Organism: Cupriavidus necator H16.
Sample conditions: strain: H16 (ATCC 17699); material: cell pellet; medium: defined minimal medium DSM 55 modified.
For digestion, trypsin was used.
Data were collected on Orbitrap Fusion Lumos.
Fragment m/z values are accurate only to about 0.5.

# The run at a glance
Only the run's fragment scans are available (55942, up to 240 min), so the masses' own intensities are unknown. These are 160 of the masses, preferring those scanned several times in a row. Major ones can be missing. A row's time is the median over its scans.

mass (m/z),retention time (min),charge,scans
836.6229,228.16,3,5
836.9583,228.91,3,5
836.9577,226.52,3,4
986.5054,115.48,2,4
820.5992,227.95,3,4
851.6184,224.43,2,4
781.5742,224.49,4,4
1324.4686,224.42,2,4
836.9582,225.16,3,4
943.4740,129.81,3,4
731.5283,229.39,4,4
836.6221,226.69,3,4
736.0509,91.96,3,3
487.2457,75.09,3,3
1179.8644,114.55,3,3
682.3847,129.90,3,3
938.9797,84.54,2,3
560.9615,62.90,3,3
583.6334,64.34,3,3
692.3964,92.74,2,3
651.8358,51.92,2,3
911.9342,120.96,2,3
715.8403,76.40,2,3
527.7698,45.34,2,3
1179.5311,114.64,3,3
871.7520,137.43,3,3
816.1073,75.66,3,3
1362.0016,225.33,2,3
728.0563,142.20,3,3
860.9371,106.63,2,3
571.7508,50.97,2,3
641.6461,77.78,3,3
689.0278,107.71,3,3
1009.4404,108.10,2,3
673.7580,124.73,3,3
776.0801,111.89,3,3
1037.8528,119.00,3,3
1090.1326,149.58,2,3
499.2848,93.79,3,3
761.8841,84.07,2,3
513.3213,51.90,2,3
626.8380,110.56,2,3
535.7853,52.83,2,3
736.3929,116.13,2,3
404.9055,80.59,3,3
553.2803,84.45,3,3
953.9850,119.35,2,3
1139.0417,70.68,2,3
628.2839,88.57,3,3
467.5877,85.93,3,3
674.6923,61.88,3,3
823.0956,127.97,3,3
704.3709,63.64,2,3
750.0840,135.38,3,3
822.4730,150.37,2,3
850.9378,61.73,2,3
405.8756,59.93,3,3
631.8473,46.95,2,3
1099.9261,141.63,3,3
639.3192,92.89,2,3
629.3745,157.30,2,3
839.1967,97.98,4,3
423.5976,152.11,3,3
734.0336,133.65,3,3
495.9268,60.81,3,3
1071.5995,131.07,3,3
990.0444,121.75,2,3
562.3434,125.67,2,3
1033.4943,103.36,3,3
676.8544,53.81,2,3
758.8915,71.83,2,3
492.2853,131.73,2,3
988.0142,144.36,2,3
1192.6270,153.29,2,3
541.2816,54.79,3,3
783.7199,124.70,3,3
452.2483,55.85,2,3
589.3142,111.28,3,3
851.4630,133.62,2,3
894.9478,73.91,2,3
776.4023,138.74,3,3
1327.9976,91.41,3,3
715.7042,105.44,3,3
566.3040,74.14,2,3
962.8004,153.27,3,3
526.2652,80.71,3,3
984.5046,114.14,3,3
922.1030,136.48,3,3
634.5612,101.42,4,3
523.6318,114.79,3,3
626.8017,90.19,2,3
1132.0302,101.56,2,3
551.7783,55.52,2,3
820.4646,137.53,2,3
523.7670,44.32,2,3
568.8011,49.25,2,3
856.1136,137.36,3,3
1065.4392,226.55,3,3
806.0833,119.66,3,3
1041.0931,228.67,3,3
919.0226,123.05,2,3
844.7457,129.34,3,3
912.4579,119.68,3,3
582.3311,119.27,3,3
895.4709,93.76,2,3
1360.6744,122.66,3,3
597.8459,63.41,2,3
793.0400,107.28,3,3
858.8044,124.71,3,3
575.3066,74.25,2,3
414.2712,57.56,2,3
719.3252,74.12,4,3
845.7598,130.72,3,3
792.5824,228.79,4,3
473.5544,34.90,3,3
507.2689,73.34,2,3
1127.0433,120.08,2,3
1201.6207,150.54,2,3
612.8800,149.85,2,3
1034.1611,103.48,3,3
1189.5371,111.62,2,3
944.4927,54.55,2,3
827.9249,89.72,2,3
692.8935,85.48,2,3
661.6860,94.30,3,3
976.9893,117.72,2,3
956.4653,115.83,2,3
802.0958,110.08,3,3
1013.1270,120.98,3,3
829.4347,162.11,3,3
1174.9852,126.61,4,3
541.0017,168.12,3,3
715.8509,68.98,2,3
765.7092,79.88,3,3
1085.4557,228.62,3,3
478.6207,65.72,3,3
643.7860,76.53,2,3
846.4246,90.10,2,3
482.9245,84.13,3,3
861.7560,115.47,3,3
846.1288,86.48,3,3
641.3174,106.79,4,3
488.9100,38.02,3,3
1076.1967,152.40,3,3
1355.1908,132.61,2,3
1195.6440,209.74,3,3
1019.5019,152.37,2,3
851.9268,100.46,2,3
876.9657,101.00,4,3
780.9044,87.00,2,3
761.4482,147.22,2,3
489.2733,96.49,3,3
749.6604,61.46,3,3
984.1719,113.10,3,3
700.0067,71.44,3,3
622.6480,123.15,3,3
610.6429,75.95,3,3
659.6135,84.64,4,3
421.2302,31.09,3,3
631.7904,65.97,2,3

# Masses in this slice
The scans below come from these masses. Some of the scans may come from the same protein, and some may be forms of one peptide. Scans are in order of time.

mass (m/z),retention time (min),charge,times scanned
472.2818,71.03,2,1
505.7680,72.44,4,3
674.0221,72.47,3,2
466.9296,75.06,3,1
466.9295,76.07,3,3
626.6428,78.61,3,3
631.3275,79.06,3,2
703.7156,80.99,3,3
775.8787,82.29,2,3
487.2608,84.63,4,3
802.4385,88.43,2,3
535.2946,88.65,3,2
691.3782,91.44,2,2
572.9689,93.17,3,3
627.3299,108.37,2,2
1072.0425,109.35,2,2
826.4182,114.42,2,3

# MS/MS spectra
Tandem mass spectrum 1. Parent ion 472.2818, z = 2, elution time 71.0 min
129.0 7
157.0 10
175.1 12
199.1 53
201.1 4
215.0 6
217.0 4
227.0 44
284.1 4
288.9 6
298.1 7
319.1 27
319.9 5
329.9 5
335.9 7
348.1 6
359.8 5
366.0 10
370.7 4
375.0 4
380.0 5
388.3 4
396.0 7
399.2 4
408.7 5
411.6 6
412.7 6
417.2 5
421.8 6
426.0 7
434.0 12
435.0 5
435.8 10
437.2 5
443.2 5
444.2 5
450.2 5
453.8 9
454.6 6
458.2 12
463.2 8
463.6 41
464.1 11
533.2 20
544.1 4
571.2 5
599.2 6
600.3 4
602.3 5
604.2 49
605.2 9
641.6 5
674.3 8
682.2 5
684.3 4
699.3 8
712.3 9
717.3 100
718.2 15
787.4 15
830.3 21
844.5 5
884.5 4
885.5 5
Best candidate: ILLAVDGSR, 0.99
Protein: Universal stress protein (PHG228, Q7WXA8)
Matched peaks: [(175.1, "y1"), (319.1, "y3"), (434.0, "y4"), (533.2, "y5"), (604.2, "y6"), (717.3, "y7"), (830.3, "y8"), (227.0, "b2"), (157.0, "y1-18"), (417.2, "y4-17"), (699.3, "y7-18"), (199.1, "a2"), (463.6, "p-18^2+"), (464.1, "p-17^2+"), (435.0, "y4 iso1"), (605.2, "y6 iso1"), (718.2, "y7 iso1")]

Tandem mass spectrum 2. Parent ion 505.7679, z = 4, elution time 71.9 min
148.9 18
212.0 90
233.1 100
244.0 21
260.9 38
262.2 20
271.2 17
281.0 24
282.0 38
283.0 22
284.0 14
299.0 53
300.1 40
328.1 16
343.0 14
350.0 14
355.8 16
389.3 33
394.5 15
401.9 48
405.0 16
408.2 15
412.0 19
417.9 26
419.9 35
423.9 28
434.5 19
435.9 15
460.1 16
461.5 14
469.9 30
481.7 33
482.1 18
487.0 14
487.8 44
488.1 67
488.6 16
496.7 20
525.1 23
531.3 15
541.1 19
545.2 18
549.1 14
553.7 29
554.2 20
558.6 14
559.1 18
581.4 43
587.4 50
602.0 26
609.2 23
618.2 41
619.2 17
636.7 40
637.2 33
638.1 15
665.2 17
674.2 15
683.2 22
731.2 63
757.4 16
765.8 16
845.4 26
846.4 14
Best candidate: IFPNSPEENFTQKVNKK, 0.99
Protein: Large ribosomal subunit protein uL4 (rplD, Q0K620)
Matched peaks: [(389.3, "y3"), (488.1, "y4"), (845.4, "y7"), (496.7, "y8^2+"), (553.7, "y9^2+"), (618.2, "y10^2+"), (731.2, "y12^2+"), (587.4, "y15^3+"), (260.9, "b2"), (559.1, "b5"), (541.1, "b5-18"), (233.1, "a2"), (846.4, "y7 iso1")]

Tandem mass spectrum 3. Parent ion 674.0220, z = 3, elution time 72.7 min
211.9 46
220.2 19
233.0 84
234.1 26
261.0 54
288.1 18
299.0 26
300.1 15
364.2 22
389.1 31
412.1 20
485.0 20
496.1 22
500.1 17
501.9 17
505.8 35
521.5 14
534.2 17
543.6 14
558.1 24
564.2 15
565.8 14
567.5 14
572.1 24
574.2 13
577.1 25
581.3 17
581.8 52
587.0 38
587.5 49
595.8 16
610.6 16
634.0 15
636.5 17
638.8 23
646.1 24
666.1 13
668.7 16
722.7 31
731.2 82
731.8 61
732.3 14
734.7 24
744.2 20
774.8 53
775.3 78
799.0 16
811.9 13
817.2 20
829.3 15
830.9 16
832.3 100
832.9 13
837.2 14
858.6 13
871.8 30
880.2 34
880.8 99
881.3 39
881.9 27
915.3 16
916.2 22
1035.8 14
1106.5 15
Same neutral mass as scan 2, in a different charge state. Shared peaks include scan 2's b2, y3, y12^2+ and y15^3+.
Best candidate: IFPNSPEENFTQKVNKK, 0.90
Protein: Large ribosomal subunit protein uL4 (rplD, Q0K620)
Matched peaks: [(389.1, "y3"), (1106.5, "y9"), (731.2, "y12^2+"), (775.3, "y13^2+"), (832.3, "y14^2+"), (880.8, "y15^2+"), (587.5, "y15^3+"), (636.5, "y16^3+"), (261.0, "b2"), (638.8, "b11^2+"), (505.8, "b9-18^2+"), (233.0, "a2")]

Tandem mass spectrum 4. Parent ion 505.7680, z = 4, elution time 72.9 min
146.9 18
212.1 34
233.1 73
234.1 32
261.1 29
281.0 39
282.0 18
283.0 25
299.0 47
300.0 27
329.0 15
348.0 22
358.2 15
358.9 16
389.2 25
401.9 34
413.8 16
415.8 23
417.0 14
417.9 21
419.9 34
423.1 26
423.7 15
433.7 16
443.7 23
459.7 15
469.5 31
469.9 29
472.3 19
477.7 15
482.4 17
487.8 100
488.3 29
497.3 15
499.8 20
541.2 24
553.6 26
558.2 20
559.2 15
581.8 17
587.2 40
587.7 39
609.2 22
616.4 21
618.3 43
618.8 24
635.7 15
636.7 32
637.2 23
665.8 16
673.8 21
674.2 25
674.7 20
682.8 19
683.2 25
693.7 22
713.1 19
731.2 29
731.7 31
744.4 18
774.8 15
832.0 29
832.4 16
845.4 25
The same precursor as scan 2. Shared peaks include that scan's b2, y3, y4, y7, y10^2+, y12^2+ and y15^3+.
Best candidate: IFPNSPEENFTQKVNKK, 0.99
Protein: Large ribosomal subunit protein uL4 (rplD, Q0K620)
Matched peaks: [(146.9, "y1"), (389.2, "y3"), (488.3, "y4"), (616.4, "y5"), (744.4, "y6"), (845.4, "y7"), (618.3, "y10^2+"), (682.8, "y11^2+"), (731.7, "y12^2+"), (774.8, "y13^2+"), (832.0, "y14^2+"), (587.2, "y15^3+"), (636.7, "y16^3+"), (261.1, "b2"), (358.2, "b3"), (472.3, "b4"), (541.2, "b5-18"), (233.1, "a2")]

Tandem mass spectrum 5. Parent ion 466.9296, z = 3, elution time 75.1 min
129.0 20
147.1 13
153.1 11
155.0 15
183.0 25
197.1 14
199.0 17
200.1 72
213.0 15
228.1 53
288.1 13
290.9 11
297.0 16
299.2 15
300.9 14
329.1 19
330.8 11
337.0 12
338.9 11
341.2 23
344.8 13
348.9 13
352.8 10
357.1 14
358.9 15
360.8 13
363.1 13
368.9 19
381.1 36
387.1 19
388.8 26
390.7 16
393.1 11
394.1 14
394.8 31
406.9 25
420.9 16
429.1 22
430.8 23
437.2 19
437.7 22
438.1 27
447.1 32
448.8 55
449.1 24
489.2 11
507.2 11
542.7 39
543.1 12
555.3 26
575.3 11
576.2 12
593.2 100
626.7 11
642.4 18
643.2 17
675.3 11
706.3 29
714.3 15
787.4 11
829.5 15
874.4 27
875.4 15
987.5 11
Best candidate: QADPLSLVHYKK, 0.99
Protein: Large ribosomal subunit protein uL4 (rplD, Q0K620)
Matched peaks: [(147.1, "y1"), (575.3, "y4"), (787.4, "y6"), (874.4, "y7"), (437.7, "y7^2+"), (987.5, "y8"), (542.7, "y9^2+"), (200.1, "b2"), (363.1, "b7^2+"), (183.0, "b2-17"), (297.0, "b3-18"), (507.2, "b5-18"), (394.1, "b4-18 or y6^2+"), (875.4, "y7 iso1")]

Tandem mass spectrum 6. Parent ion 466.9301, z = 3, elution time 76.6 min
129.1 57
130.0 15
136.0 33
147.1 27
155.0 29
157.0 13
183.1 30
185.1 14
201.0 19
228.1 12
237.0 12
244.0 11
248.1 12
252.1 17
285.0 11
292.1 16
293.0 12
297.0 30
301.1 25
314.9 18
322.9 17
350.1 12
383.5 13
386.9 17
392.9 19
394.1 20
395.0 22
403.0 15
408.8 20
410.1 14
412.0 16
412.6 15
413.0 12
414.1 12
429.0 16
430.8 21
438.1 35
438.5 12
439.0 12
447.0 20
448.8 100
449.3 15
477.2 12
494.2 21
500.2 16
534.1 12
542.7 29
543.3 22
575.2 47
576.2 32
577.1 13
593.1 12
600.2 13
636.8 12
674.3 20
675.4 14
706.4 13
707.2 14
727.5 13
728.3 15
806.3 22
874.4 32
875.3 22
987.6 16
Same precursor as scan 5, but 2 min later. Recurring here: that scan's y1, y4, y7, y8 and y9^2+.
Best candidate: QADPLSLVHYKK, 0.99
Protein: Large ribosomal subunit protein uL4 (rplD, Q0K620)
Matched peaks: [(147.1, "y1"), (438.1, "y3"), (575.2, "y4"), (674.3, "y5"), (874.4, "y7"), (987.6, "y8"), (494.2, "y8^2+"), (542.7, "y9^2+"), (600.2, "y10^2+"), (314.9, "b3"), (412.6, "b8^2+"), (129.1, "y1-18"), (297.0, "b3-18"), (707.2, "b7-18"), (806.3, "b8-18"), (394.1, "y6^2+ or b4-18"), (136.0, "imm. Y"), (875.3, "y7 iso1")]

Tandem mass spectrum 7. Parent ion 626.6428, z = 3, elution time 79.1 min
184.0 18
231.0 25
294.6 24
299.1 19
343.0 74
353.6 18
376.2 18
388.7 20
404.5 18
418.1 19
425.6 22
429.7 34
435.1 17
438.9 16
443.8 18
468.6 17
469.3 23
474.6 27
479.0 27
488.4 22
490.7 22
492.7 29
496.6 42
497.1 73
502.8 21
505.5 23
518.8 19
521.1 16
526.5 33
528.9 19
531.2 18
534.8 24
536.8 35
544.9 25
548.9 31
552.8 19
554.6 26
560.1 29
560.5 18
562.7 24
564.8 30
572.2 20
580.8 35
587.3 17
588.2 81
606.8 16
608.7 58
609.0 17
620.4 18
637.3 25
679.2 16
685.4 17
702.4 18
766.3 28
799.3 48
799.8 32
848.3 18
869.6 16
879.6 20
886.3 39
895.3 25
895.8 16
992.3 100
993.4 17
Best candidate: GGGRIFPNSPEENFTQK, 0.99
Protein: Large ribosomal subunit protein uL4 (rplD, Q0K620)
Matched peaks: [(376.2, "y3"), (637.3, "y5"), (766.3, "y6"), (895.3, "y7"), (992.3, "y8"), (497.1, "y8^2+"), (588.2, "b6"), (294.6, "b6^2+"), (685.4, "b7"), (343.0, "b7^2+"), (799.3, "b8"), (886.3, "b9"), (443.8, "b9^2+"), (492.7, "b10^2+"), (993.4, "y8 iso1")]

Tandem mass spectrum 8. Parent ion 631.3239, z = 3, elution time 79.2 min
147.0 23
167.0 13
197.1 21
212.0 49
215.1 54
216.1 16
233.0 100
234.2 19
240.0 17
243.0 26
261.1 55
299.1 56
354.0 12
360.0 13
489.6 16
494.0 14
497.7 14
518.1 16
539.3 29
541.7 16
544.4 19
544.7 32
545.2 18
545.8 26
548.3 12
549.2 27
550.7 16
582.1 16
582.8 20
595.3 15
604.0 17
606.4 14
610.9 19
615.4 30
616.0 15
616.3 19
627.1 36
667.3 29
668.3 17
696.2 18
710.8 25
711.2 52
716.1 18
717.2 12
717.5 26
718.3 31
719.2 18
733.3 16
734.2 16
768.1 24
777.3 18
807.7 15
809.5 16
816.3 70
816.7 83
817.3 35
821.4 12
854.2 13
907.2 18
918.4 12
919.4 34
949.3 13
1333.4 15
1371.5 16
Compared with scan 2, the neutral mass is about 128.09 Da lighter. Moved by the same mass, divided by the ion's charge: scan 2's y4 to 360.0 (y3 here), y7 to 717.5 (y6 here), y9^2+ to 489.6 (y8^2+ here), y12^2+ to 667.3 (y11^2+ here), y15^3+ to 544.7 (y14^3+ here).
Best candidate: IFPNSPEENFTQKVNK, 0.99
Protein: Large ribosomal subunit protein uL4 (rplD, Q0K620)
Matched peaks: [(147.0, "y1"), (360.0, "y3"), (717.5, "y6"), (489.6, "y8^2+"), (667.3, "y11^2+"), (711.2, "y12^2+"), (768.1, "y13^2+"), (544.7, "y14^3+"), (233.0, "a2"), (243.0, "b2-18 or y2-18"), (261.1, "y2 or b2"), (816.3, "y14^2+ or b14^2+")]

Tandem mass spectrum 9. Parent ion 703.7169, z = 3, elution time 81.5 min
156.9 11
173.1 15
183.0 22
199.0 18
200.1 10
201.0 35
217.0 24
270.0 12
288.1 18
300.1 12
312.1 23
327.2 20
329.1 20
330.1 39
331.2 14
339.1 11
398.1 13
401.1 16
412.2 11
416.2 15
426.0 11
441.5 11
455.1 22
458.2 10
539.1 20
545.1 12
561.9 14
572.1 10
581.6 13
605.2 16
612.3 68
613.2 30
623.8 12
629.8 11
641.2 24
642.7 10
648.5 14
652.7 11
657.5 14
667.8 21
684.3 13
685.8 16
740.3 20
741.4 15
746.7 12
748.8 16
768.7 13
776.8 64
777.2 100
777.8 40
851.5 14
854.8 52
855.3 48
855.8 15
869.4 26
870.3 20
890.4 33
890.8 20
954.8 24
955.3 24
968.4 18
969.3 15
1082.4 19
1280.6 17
Best candidate: LSEAGVGNTAQLVEKPVSPGR, 0.99
Protein: Universal stress protein (PHG228, Q7WXA8)
Matched peaks: [(329.1, "y3"), (416.2, "y4"), (612.3, "y6"), (869.4, "y8"), (968.4, "y9"), (605.2, "y11^2+"), (1280.6, "y12"), (748.8, "y14^2+"), (777.2, "y15^2+"), (854.8, "y17^2+"), (890.4, "y18^2+"), (954.8, "y19^2+"), (201.0, "b2"), (330.1, "b3"), (401.1, "b4"), (458.2, "b5"), (685.8, "b14^2+"), (183.0, "b2-18"), (539.1, "b6-18"), (173.1, "a2"), (312.1, "b3-18 or y3-17"), (740.3, "y7 or b15-18^2+"), (613.2, "y6 iso1")]

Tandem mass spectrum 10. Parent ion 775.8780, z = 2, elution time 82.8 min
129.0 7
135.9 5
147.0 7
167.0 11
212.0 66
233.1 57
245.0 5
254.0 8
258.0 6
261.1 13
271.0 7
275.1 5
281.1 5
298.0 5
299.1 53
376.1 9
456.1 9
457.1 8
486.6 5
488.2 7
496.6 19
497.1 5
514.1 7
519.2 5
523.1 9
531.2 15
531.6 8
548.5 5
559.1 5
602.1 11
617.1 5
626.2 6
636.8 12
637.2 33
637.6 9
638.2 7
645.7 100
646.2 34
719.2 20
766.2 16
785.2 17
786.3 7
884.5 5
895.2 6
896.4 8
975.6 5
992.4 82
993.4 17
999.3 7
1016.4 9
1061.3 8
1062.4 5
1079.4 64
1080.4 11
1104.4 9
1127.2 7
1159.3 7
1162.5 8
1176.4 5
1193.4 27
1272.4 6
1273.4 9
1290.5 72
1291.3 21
Compared with scan 7, this peptide measures about 327.17 Da lighter. Recurring here: that scan's y3, y5, y6, y7, y8 and y8^2+. Shifted by that mass: that scan's b6 to 261.1 (b2 here), b9 to 559.1 (b5 here).
Best candidate: IFPNSPEENFTQK, 0.99
Protein: Large ribosomal subunit protein uL4 (rplD, Q0K620)
Matched peaks: [(147.0, "y1"), (275.1, "y2"), (376.1, "y3"), (523.1, "y4"), (637.2, "y5"), (766.2, "y6"), (895.2, "y7"), (992.4, "y8"), (496.6, "y8^2+"), (1079.4, "y9"), (1193.4, "y10"), (1290.5, "y11"), (645.7, "y11^2+"), (719.2, "y12^2+"), (261.1, "b2"), (559.1, "b5"), (785.2, "b7"), (129.0, "y1-18"), (258.0, "y2-17"), (1061.3, "y9-18"), (1176.4, "y10-17"), (1272.4, "y11-18"), (1273.4, "y11-17"), (636.8, "y11-18^2+"), (896.4, "b8-18"), (233.1, "a2"), (531.2, "a5"), (786.3, "b7 iso1"), (993.4, "y8 iso1"), (1080.4, "y9 iso1"), (1291.3, "y11 iso1")]

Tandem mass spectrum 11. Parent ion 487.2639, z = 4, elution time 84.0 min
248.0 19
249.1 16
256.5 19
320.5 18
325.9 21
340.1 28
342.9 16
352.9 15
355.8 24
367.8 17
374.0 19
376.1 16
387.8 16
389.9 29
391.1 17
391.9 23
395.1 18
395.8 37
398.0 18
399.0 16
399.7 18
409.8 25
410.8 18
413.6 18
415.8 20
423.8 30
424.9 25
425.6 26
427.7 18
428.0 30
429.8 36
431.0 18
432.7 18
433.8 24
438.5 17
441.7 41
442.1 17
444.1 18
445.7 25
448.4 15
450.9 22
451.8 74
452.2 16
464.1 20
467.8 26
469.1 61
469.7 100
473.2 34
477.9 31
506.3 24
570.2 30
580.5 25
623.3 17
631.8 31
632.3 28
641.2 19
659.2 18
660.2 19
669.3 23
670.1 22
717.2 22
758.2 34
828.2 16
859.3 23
Best candidate: EGRINVVDGFTVDAPKTK, 0.98
Protein: Large ribosomal subunit protein uL4 (rplD, Q0K620)
Matched peaks: [(248.0, "y2"), (376.1, "y3"), (473.2, "y4"), (659.2, "y6"), (758.2, "y7"), (859.3, "y8"), (570.2, "b5"), (669.3, "b6")]

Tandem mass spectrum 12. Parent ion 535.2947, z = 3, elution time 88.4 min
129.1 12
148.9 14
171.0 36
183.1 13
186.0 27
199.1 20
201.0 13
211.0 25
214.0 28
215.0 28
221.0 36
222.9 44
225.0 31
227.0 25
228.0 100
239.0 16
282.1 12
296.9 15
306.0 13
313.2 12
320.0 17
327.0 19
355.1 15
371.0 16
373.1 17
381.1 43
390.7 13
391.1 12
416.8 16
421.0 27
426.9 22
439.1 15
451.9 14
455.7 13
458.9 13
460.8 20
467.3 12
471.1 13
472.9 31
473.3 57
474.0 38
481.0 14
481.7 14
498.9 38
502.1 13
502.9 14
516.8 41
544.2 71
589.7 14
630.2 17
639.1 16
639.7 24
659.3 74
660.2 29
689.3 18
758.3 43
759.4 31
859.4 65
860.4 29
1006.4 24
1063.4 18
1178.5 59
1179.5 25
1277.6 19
Against scan 11, this peptide measures about 342.16 Da lighter. The peaks in common include that scan's y6, y7 and y8. Moved by the same mass: that scan's b5 to 228.0 (b2 here), b6 to 327.0 (b3 here).
Best candidate: INVVDGFTVDAPKTK, 0.99
Protein: Large ribosomal subunit protein uL4 (rplD, Q0K620)
Matched peaks: [(544.2, "y5"), (659.3, "y6"), (758.3, "y7"), (859.4, "y8"), (1006.4, "y9"), (1063.4, "y10"), (1178.5, "y11"), (589.7, "y11^2+"), (1277.6, "y12"), (639.7, "y12^2+"), (689.3, "y13^2+"), (228.0, "b2"), (327.0, "b3"), (373.1, "b7^2+"), (472.9, "b9^2+"), (129.1, "y1-18"), (630.2, "y12-18^2+"), (211.0, "b2-17"), (660.2, "y6 iso1"), (860.4, "y8 iso1"), (1179.5, "y11 iso1")]

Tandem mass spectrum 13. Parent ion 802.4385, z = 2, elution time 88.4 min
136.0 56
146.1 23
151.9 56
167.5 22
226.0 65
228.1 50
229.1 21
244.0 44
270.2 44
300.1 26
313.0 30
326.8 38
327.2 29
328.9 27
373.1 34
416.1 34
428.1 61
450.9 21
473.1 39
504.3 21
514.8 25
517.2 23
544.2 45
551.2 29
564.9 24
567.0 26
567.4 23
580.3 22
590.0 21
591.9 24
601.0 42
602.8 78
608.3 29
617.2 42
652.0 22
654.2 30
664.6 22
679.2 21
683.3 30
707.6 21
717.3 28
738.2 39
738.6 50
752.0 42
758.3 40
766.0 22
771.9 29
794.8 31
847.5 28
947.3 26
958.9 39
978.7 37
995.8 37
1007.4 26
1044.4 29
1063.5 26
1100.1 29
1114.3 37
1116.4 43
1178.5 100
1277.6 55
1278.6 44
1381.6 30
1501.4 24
The same neutral mass as scan 12, at another charge and at about the same time. Recurring here: that scan's b2, b3, y5, y7, y10, y11 and y12.
Best candidate: INVVDGFTVDAPKTK, 0.99
Protein: Large ribosomal subunit protein uL4 (rplD, Q0K620)
Matched peaks: [(473.1, "y4"), (544.2, "y5"), (758.3, "y7"), (1063.5, "y10"), (1178.5, "y11"), (1277.6, "y12"), (228.1, "b2"), (327.2, "b3"), (580.3, "b6-18"), (717.3, "a7"), (1278.6, "y12 iso1")]

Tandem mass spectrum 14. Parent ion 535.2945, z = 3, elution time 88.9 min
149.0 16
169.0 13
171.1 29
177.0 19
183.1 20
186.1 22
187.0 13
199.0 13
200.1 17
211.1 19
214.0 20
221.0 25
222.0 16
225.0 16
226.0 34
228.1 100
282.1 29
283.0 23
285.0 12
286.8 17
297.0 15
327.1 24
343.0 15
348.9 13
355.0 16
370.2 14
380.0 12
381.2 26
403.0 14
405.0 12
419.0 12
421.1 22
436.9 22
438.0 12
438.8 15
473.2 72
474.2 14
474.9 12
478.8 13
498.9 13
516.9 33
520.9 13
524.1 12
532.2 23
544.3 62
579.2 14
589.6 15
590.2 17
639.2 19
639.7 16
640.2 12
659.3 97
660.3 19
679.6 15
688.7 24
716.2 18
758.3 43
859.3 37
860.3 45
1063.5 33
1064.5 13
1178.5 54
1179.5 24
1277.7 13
Same precursor as scan 12. Recurring here: scan 12's y6, y7, y8, y10, y11, y11^2+, y12 and y12^2+.
Best candidate: INVVDGFTVDAPKTK, 0.99
Protein: Large ribosomal subunit protein uL4 (rplD, Q0K620)
Matched peaks: [(473.2, "y4"), (544.3, "y5"), (659.3, "y6"), (758.3, "y7"), (380.0, "y7^2+"), (859.3, "y8"), (1063.5, "y10"), (532.2, "y10^2+"), (1178.5, "y11"), (590.2, "y11^2+"), (1277.7, "y12"), (639.2, "y12^2+"), (688.7, "y13^2+"), (228.1, "b2"), (327.1, "b3"), (524.1, "b5-17"), (200.1, "a2"), (474.2, "y4 iso1"), (660.3, "y6 iso1"), (1064.5, "y10 iso1"), (1179.5, "y11 iso1")]

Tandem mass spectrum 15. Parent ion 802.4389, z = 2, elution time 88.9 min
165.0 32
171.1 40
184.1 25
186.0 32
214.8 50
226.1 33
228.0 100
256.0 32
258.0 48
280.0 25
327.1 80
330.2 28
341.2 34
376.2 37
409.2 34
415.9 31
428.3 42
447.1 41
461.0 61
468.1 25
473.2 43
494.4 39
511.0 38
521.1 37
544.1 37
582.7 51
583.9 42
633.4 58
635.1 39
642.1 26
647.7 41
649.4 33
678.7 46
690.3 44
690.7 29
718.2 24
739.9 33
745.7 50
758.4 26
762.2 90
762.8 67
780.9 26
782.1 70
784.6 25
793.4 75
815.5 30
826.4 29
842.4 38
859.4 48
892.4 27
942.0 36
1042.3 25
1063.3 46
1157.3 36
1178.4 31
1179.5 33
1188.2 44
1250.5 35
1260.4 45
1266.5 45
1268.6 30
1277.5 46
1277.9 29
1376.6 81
The same precursor as scan 13. Shared peaks include scan 13's b2, b3, y4, y7, y11 and y12.
Best candidate: INVVDGFTVDAPKTK, 0.99
Protein: Large ribosomal subunit protein uL4 (rplD, Q0K620)
Matched peaks: [(376.2, "y3"), (473.2, "y4"), (758.4, "y7"), (859.4, "y8"), (1178.4, "y11"), (1277.5, "y12"), (1376.6, "y13"), (228.0, "b2"), (327.1, "b3"), (409.2, "b4-17"), (1042.3, "b10-18"), (793.4, "p-18^2+")]

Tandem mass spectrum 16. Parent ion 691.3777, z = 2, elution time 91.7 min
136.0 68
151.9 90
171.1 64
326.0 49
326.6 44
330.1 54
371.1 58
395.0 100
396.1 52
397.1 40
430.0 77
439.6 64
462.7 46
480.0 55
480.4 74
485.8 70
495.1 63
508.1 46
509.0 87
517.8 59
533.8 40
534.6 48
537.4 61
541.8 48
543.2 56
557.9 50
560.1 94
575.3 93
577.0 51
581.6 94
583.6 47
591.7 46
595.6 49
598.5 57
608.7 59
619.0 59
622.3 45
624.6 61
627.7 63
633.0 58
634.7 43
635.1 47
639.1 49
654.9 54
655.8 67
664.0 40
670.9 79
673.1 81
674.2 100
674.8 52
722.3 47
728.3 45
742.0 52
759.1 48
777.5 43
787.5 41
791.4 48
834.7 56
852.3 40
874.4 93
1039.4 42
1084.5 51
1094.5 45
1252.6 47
Compared with scan 5, the neutral mass is about 17.03 Da lighter. Shared peaks include that scan's y4, y6 and y7.
Best candidate: [-17.0265]-QADPLSLVHYKK, 0.98
Protein: Large ribosomal subunit protein uL4 (rplD, Q0K620)
Matched peaks: [(575.3, "y4"), (674.2, "y5"), (787.5, "y6"), (874.4, "y7"), (1084.5, "y9"), (395.0, "b4"), (508.1, "b5"), (136.0, "imm. Y")]

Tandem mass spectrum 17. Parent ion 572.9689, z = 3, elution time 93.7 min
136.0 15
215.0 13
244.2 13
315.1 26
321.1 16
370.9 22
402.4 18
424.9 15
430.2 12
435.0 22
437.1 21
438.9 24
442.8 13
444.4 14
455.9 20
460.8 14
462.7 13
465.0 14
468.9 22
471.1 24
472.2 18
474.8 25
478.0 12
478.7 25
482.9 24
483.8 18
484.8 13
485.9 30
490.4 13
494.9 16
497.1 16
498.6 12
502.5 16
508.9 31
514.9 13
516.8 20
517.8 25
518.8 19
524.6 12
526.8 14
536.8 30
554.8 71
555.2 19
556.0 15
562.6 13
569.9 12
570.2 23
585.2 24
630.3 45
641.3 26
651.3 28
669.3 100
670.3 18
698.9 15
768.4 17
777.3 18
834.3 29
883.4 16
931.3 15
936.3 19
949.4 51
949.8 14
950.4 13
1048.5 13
Compared with scan 11, this peptide measures about 229.14 Da lighter. The peaks in common include scan 11's b5 and b6. Shifted by that mass: scan 11's y6 to 430.2 (y4 here), y8 to 630.3 (y6 here).
Best candidate: EGRINVVDGFTVDAPK, 0.99
Protein: Large ribosomal subunit protein uL4 (rplD, Q0K620)
Matched peaks: [(430.2, "y4"), (630.3, "y6"), (777.3, "y7"), (834.3, "y8"), (949.4, "y9"), (1048.5, "y10"), (524.6, "y10^2+"), (570.2, "b5"), (669.3, "b6"), (768.4, "b7"), (883.4, "b8"), (651.3, "b6-18"), (641.3, "a6"), (315.1, "y3 or a3"), (670.3, "b6 iso1")]

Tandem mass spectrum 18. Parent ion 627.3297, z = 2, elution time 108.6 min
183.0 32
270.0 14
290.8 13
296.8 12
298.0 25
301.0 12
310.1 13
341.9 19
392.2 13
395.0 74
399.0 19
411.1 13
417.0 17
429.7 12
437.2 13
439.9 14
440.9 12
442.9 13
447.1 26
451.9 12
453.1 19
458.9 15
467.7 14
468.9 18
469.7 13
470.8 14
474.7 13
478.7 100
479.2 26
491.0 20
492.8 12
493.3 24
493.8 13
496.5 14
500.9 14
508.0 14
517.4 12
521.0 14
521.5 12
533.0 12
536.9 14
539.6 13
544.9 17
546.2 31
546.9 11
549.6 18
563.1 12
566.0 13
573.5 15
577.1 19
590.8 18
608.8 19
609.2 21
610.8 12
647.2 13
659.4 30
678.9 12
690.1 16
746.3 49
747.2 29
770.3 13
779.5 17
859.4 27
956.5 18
Against scan 16, the neutral mass is about 128.10 Da lighter. Shared peaks include that scan's b4 and b5. Moved by the same mass: scan 16's y4 to 447.1 (y3 here), y5 to 546.2 (y4 here), y6 to 659.4 (y5 here), y7 to 746.3 (y6 here), y9 to 956.5 (y8 here).
Best candidate: [-17.0265]-QADPLSLVHYK, 0.99
Protein: Large ribosomal subunit protein uL4 (rplD, Q0K620)
Matched peaks: [(310.1, "y2"), (447.1, "y3"), (546.2, "y4"), (659.4, "y5"), (746.3, "y6"), (859.4, "y7"), (956.5, "y8"), (478.7, "y8^2+"), (183.0, "b2"), (298.0, "b3"), (395.0, "b4"), (508.0, "b5"), (577.1, "b6-18"), (270.0, "a3"), (747.2, "y6 iso1")]

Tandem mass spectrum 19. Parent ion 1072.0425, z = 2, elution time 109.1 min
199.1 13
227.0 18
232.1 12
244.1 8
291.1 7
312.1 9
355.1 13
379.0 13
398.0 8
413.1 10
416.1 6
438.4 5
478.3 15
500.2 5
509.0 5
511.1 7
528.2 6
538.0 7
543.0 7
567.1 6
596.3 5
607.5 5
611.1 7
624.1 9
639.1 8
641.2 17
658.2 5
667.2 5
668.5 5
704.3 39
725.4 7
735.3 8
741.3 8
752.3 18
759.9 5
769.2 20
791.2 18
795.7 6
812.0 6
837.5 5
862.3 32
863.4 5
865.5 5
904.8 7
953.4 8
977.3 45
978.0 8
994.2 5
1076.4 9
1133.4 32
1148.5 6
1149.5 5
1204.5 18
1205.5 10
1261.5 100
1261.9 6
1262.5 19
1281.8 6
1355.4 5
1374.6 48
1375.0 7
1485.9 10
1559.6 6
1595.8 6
Best candidate: LLQDNGQIGAGVDASPEVFGR, 0.99
Protein: Large ribosomal subunit protein uL4 (rplD, Q0K620)
Matched peaks: [(232.1, "y2"), (379.0, "y3"), (478.3, "y4"), (704.3, "y6"), (791.2, "y7"), (862.3, "y8"), (977.3, "y9"), (1076.4, "y10"), (1133.4, "y11"), (1204.5, "y12"), (1261.5, "y13"), (1374.6, "y14"), (1559.6, "y16"), (837.5, "y17^2+"), (227.0, "b2"), (355.1, "b3"), (641.2, "b6"), (769.2, "b7"), (624.1, "b6-17"), (752.3, "b7-17"), (1148.5, "b12-18"), (199.1, "a2"), (741.3, "a7"), (863.4, "y8 iso1"), (1205.5, "y12 iso1")]

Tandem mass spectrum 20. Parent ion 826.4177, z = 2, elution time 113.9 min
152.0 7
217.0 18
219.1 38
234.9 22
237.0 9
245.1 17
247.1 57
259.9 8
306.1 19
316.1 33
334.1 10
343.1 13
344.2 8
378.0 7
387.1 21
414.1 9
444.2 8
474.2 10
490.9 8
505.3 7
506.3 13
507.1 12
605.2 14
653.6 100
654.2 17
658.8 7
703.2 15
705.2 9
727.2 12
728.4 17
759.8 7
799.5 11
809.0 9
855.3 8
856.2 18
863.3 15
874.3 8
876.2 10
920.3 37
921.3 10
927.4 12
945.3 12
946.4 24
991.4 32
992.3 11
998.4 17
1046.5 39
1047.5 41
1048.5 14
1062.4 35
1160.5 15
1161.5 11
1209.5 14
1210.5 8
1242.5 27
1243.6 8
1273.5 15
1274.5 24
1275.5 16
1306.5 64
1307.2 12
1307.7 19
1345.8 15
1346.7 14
Best candidate: FVVPFAAGGANDLM[+15.9949]AR, 0.99
Protein: Probable extra-cytoplasmic solute receptor (H16_B2001, Q0JZP1)
Matched peaks: [(506.3, "y4"), (863.3, "y8"), (920.3, "y9"), (991.4, "y10"), (1062.4, "y11"), (1209.5, "y12"), (605.2, "y12^2+"), (1306.5, "y13"), (653.6, "y13^2+"), (703.2, "y14^2+"), (247.1, "b2"), (1242.5, "b13-17"), (219.1, "a2"), (921.3, "y9 iso1"), (992.3, "y10 iso1"), (1210.5, "y12 iso1"), (1243.6, "b13-17 iso1")]

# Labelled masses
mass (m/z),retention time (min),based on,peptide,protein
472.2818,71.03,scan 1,ILLAVDGSR,PHG228
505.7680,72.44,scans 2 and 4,IFPNSPEENFTQKVNKK,rplD
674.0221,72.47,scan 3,IFPNSPEENFTQKVNKK,rplD
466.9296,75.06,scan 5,QADPLSLVHYKK,rplD
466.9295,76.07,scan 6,QADPLSLVHYKK,rplD
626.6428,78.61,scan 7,GGGRIFPNSPEENFTQK,rplD
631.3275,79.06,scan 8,IFPNSPEENFTQKVNK,rplD
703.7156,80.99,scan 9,LSEAGVGNTAQLVEKPVSPGR,PHG228
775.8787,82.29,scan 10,IFPNSPEENFTQK,rplD
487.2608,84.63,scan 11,EGRINVVDGFTVDAPKTK,rplD
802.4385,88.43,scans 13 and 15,INVVDGFTVDAPKTK,rplD
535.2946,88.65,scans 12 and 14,INVVDGFTVDAPKTK,rplD
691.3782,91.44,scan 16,[-17.0265]-QADPLSLVHYKK,rplD
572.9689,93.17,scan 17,EGRINVVDGFTVDAPK,rplD
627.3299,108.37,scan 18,[-17.0265]-QADPLSLVHYK,rplD
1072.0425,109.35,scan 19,LLQDNGQIGAGVDASPEVFGR,rplD
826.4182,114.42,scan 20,FVVPFAAGGANDLM[+15.9949]AR,Probable extra-cytoplasmic solute receptor (Q0JZP1)

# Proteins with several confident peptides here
- Scans 1 and 9: 2 peptides of Universal stress protein (PHG228, Q7WXA8). These scans cover residues 5-13 and 75-95 of its 151 residues.
- Scans 2, 3, 4, 5, 6, 7, 8, 10, 11, 12, 13, 14, 15, 16, 17, 18 and 19: 10 peptides of Large ribosomal subunit protein uL4 (rplD, Q0K620). These scans cover residues 5-25, 84-104, 120-137 and 179-190 of its 206 residues.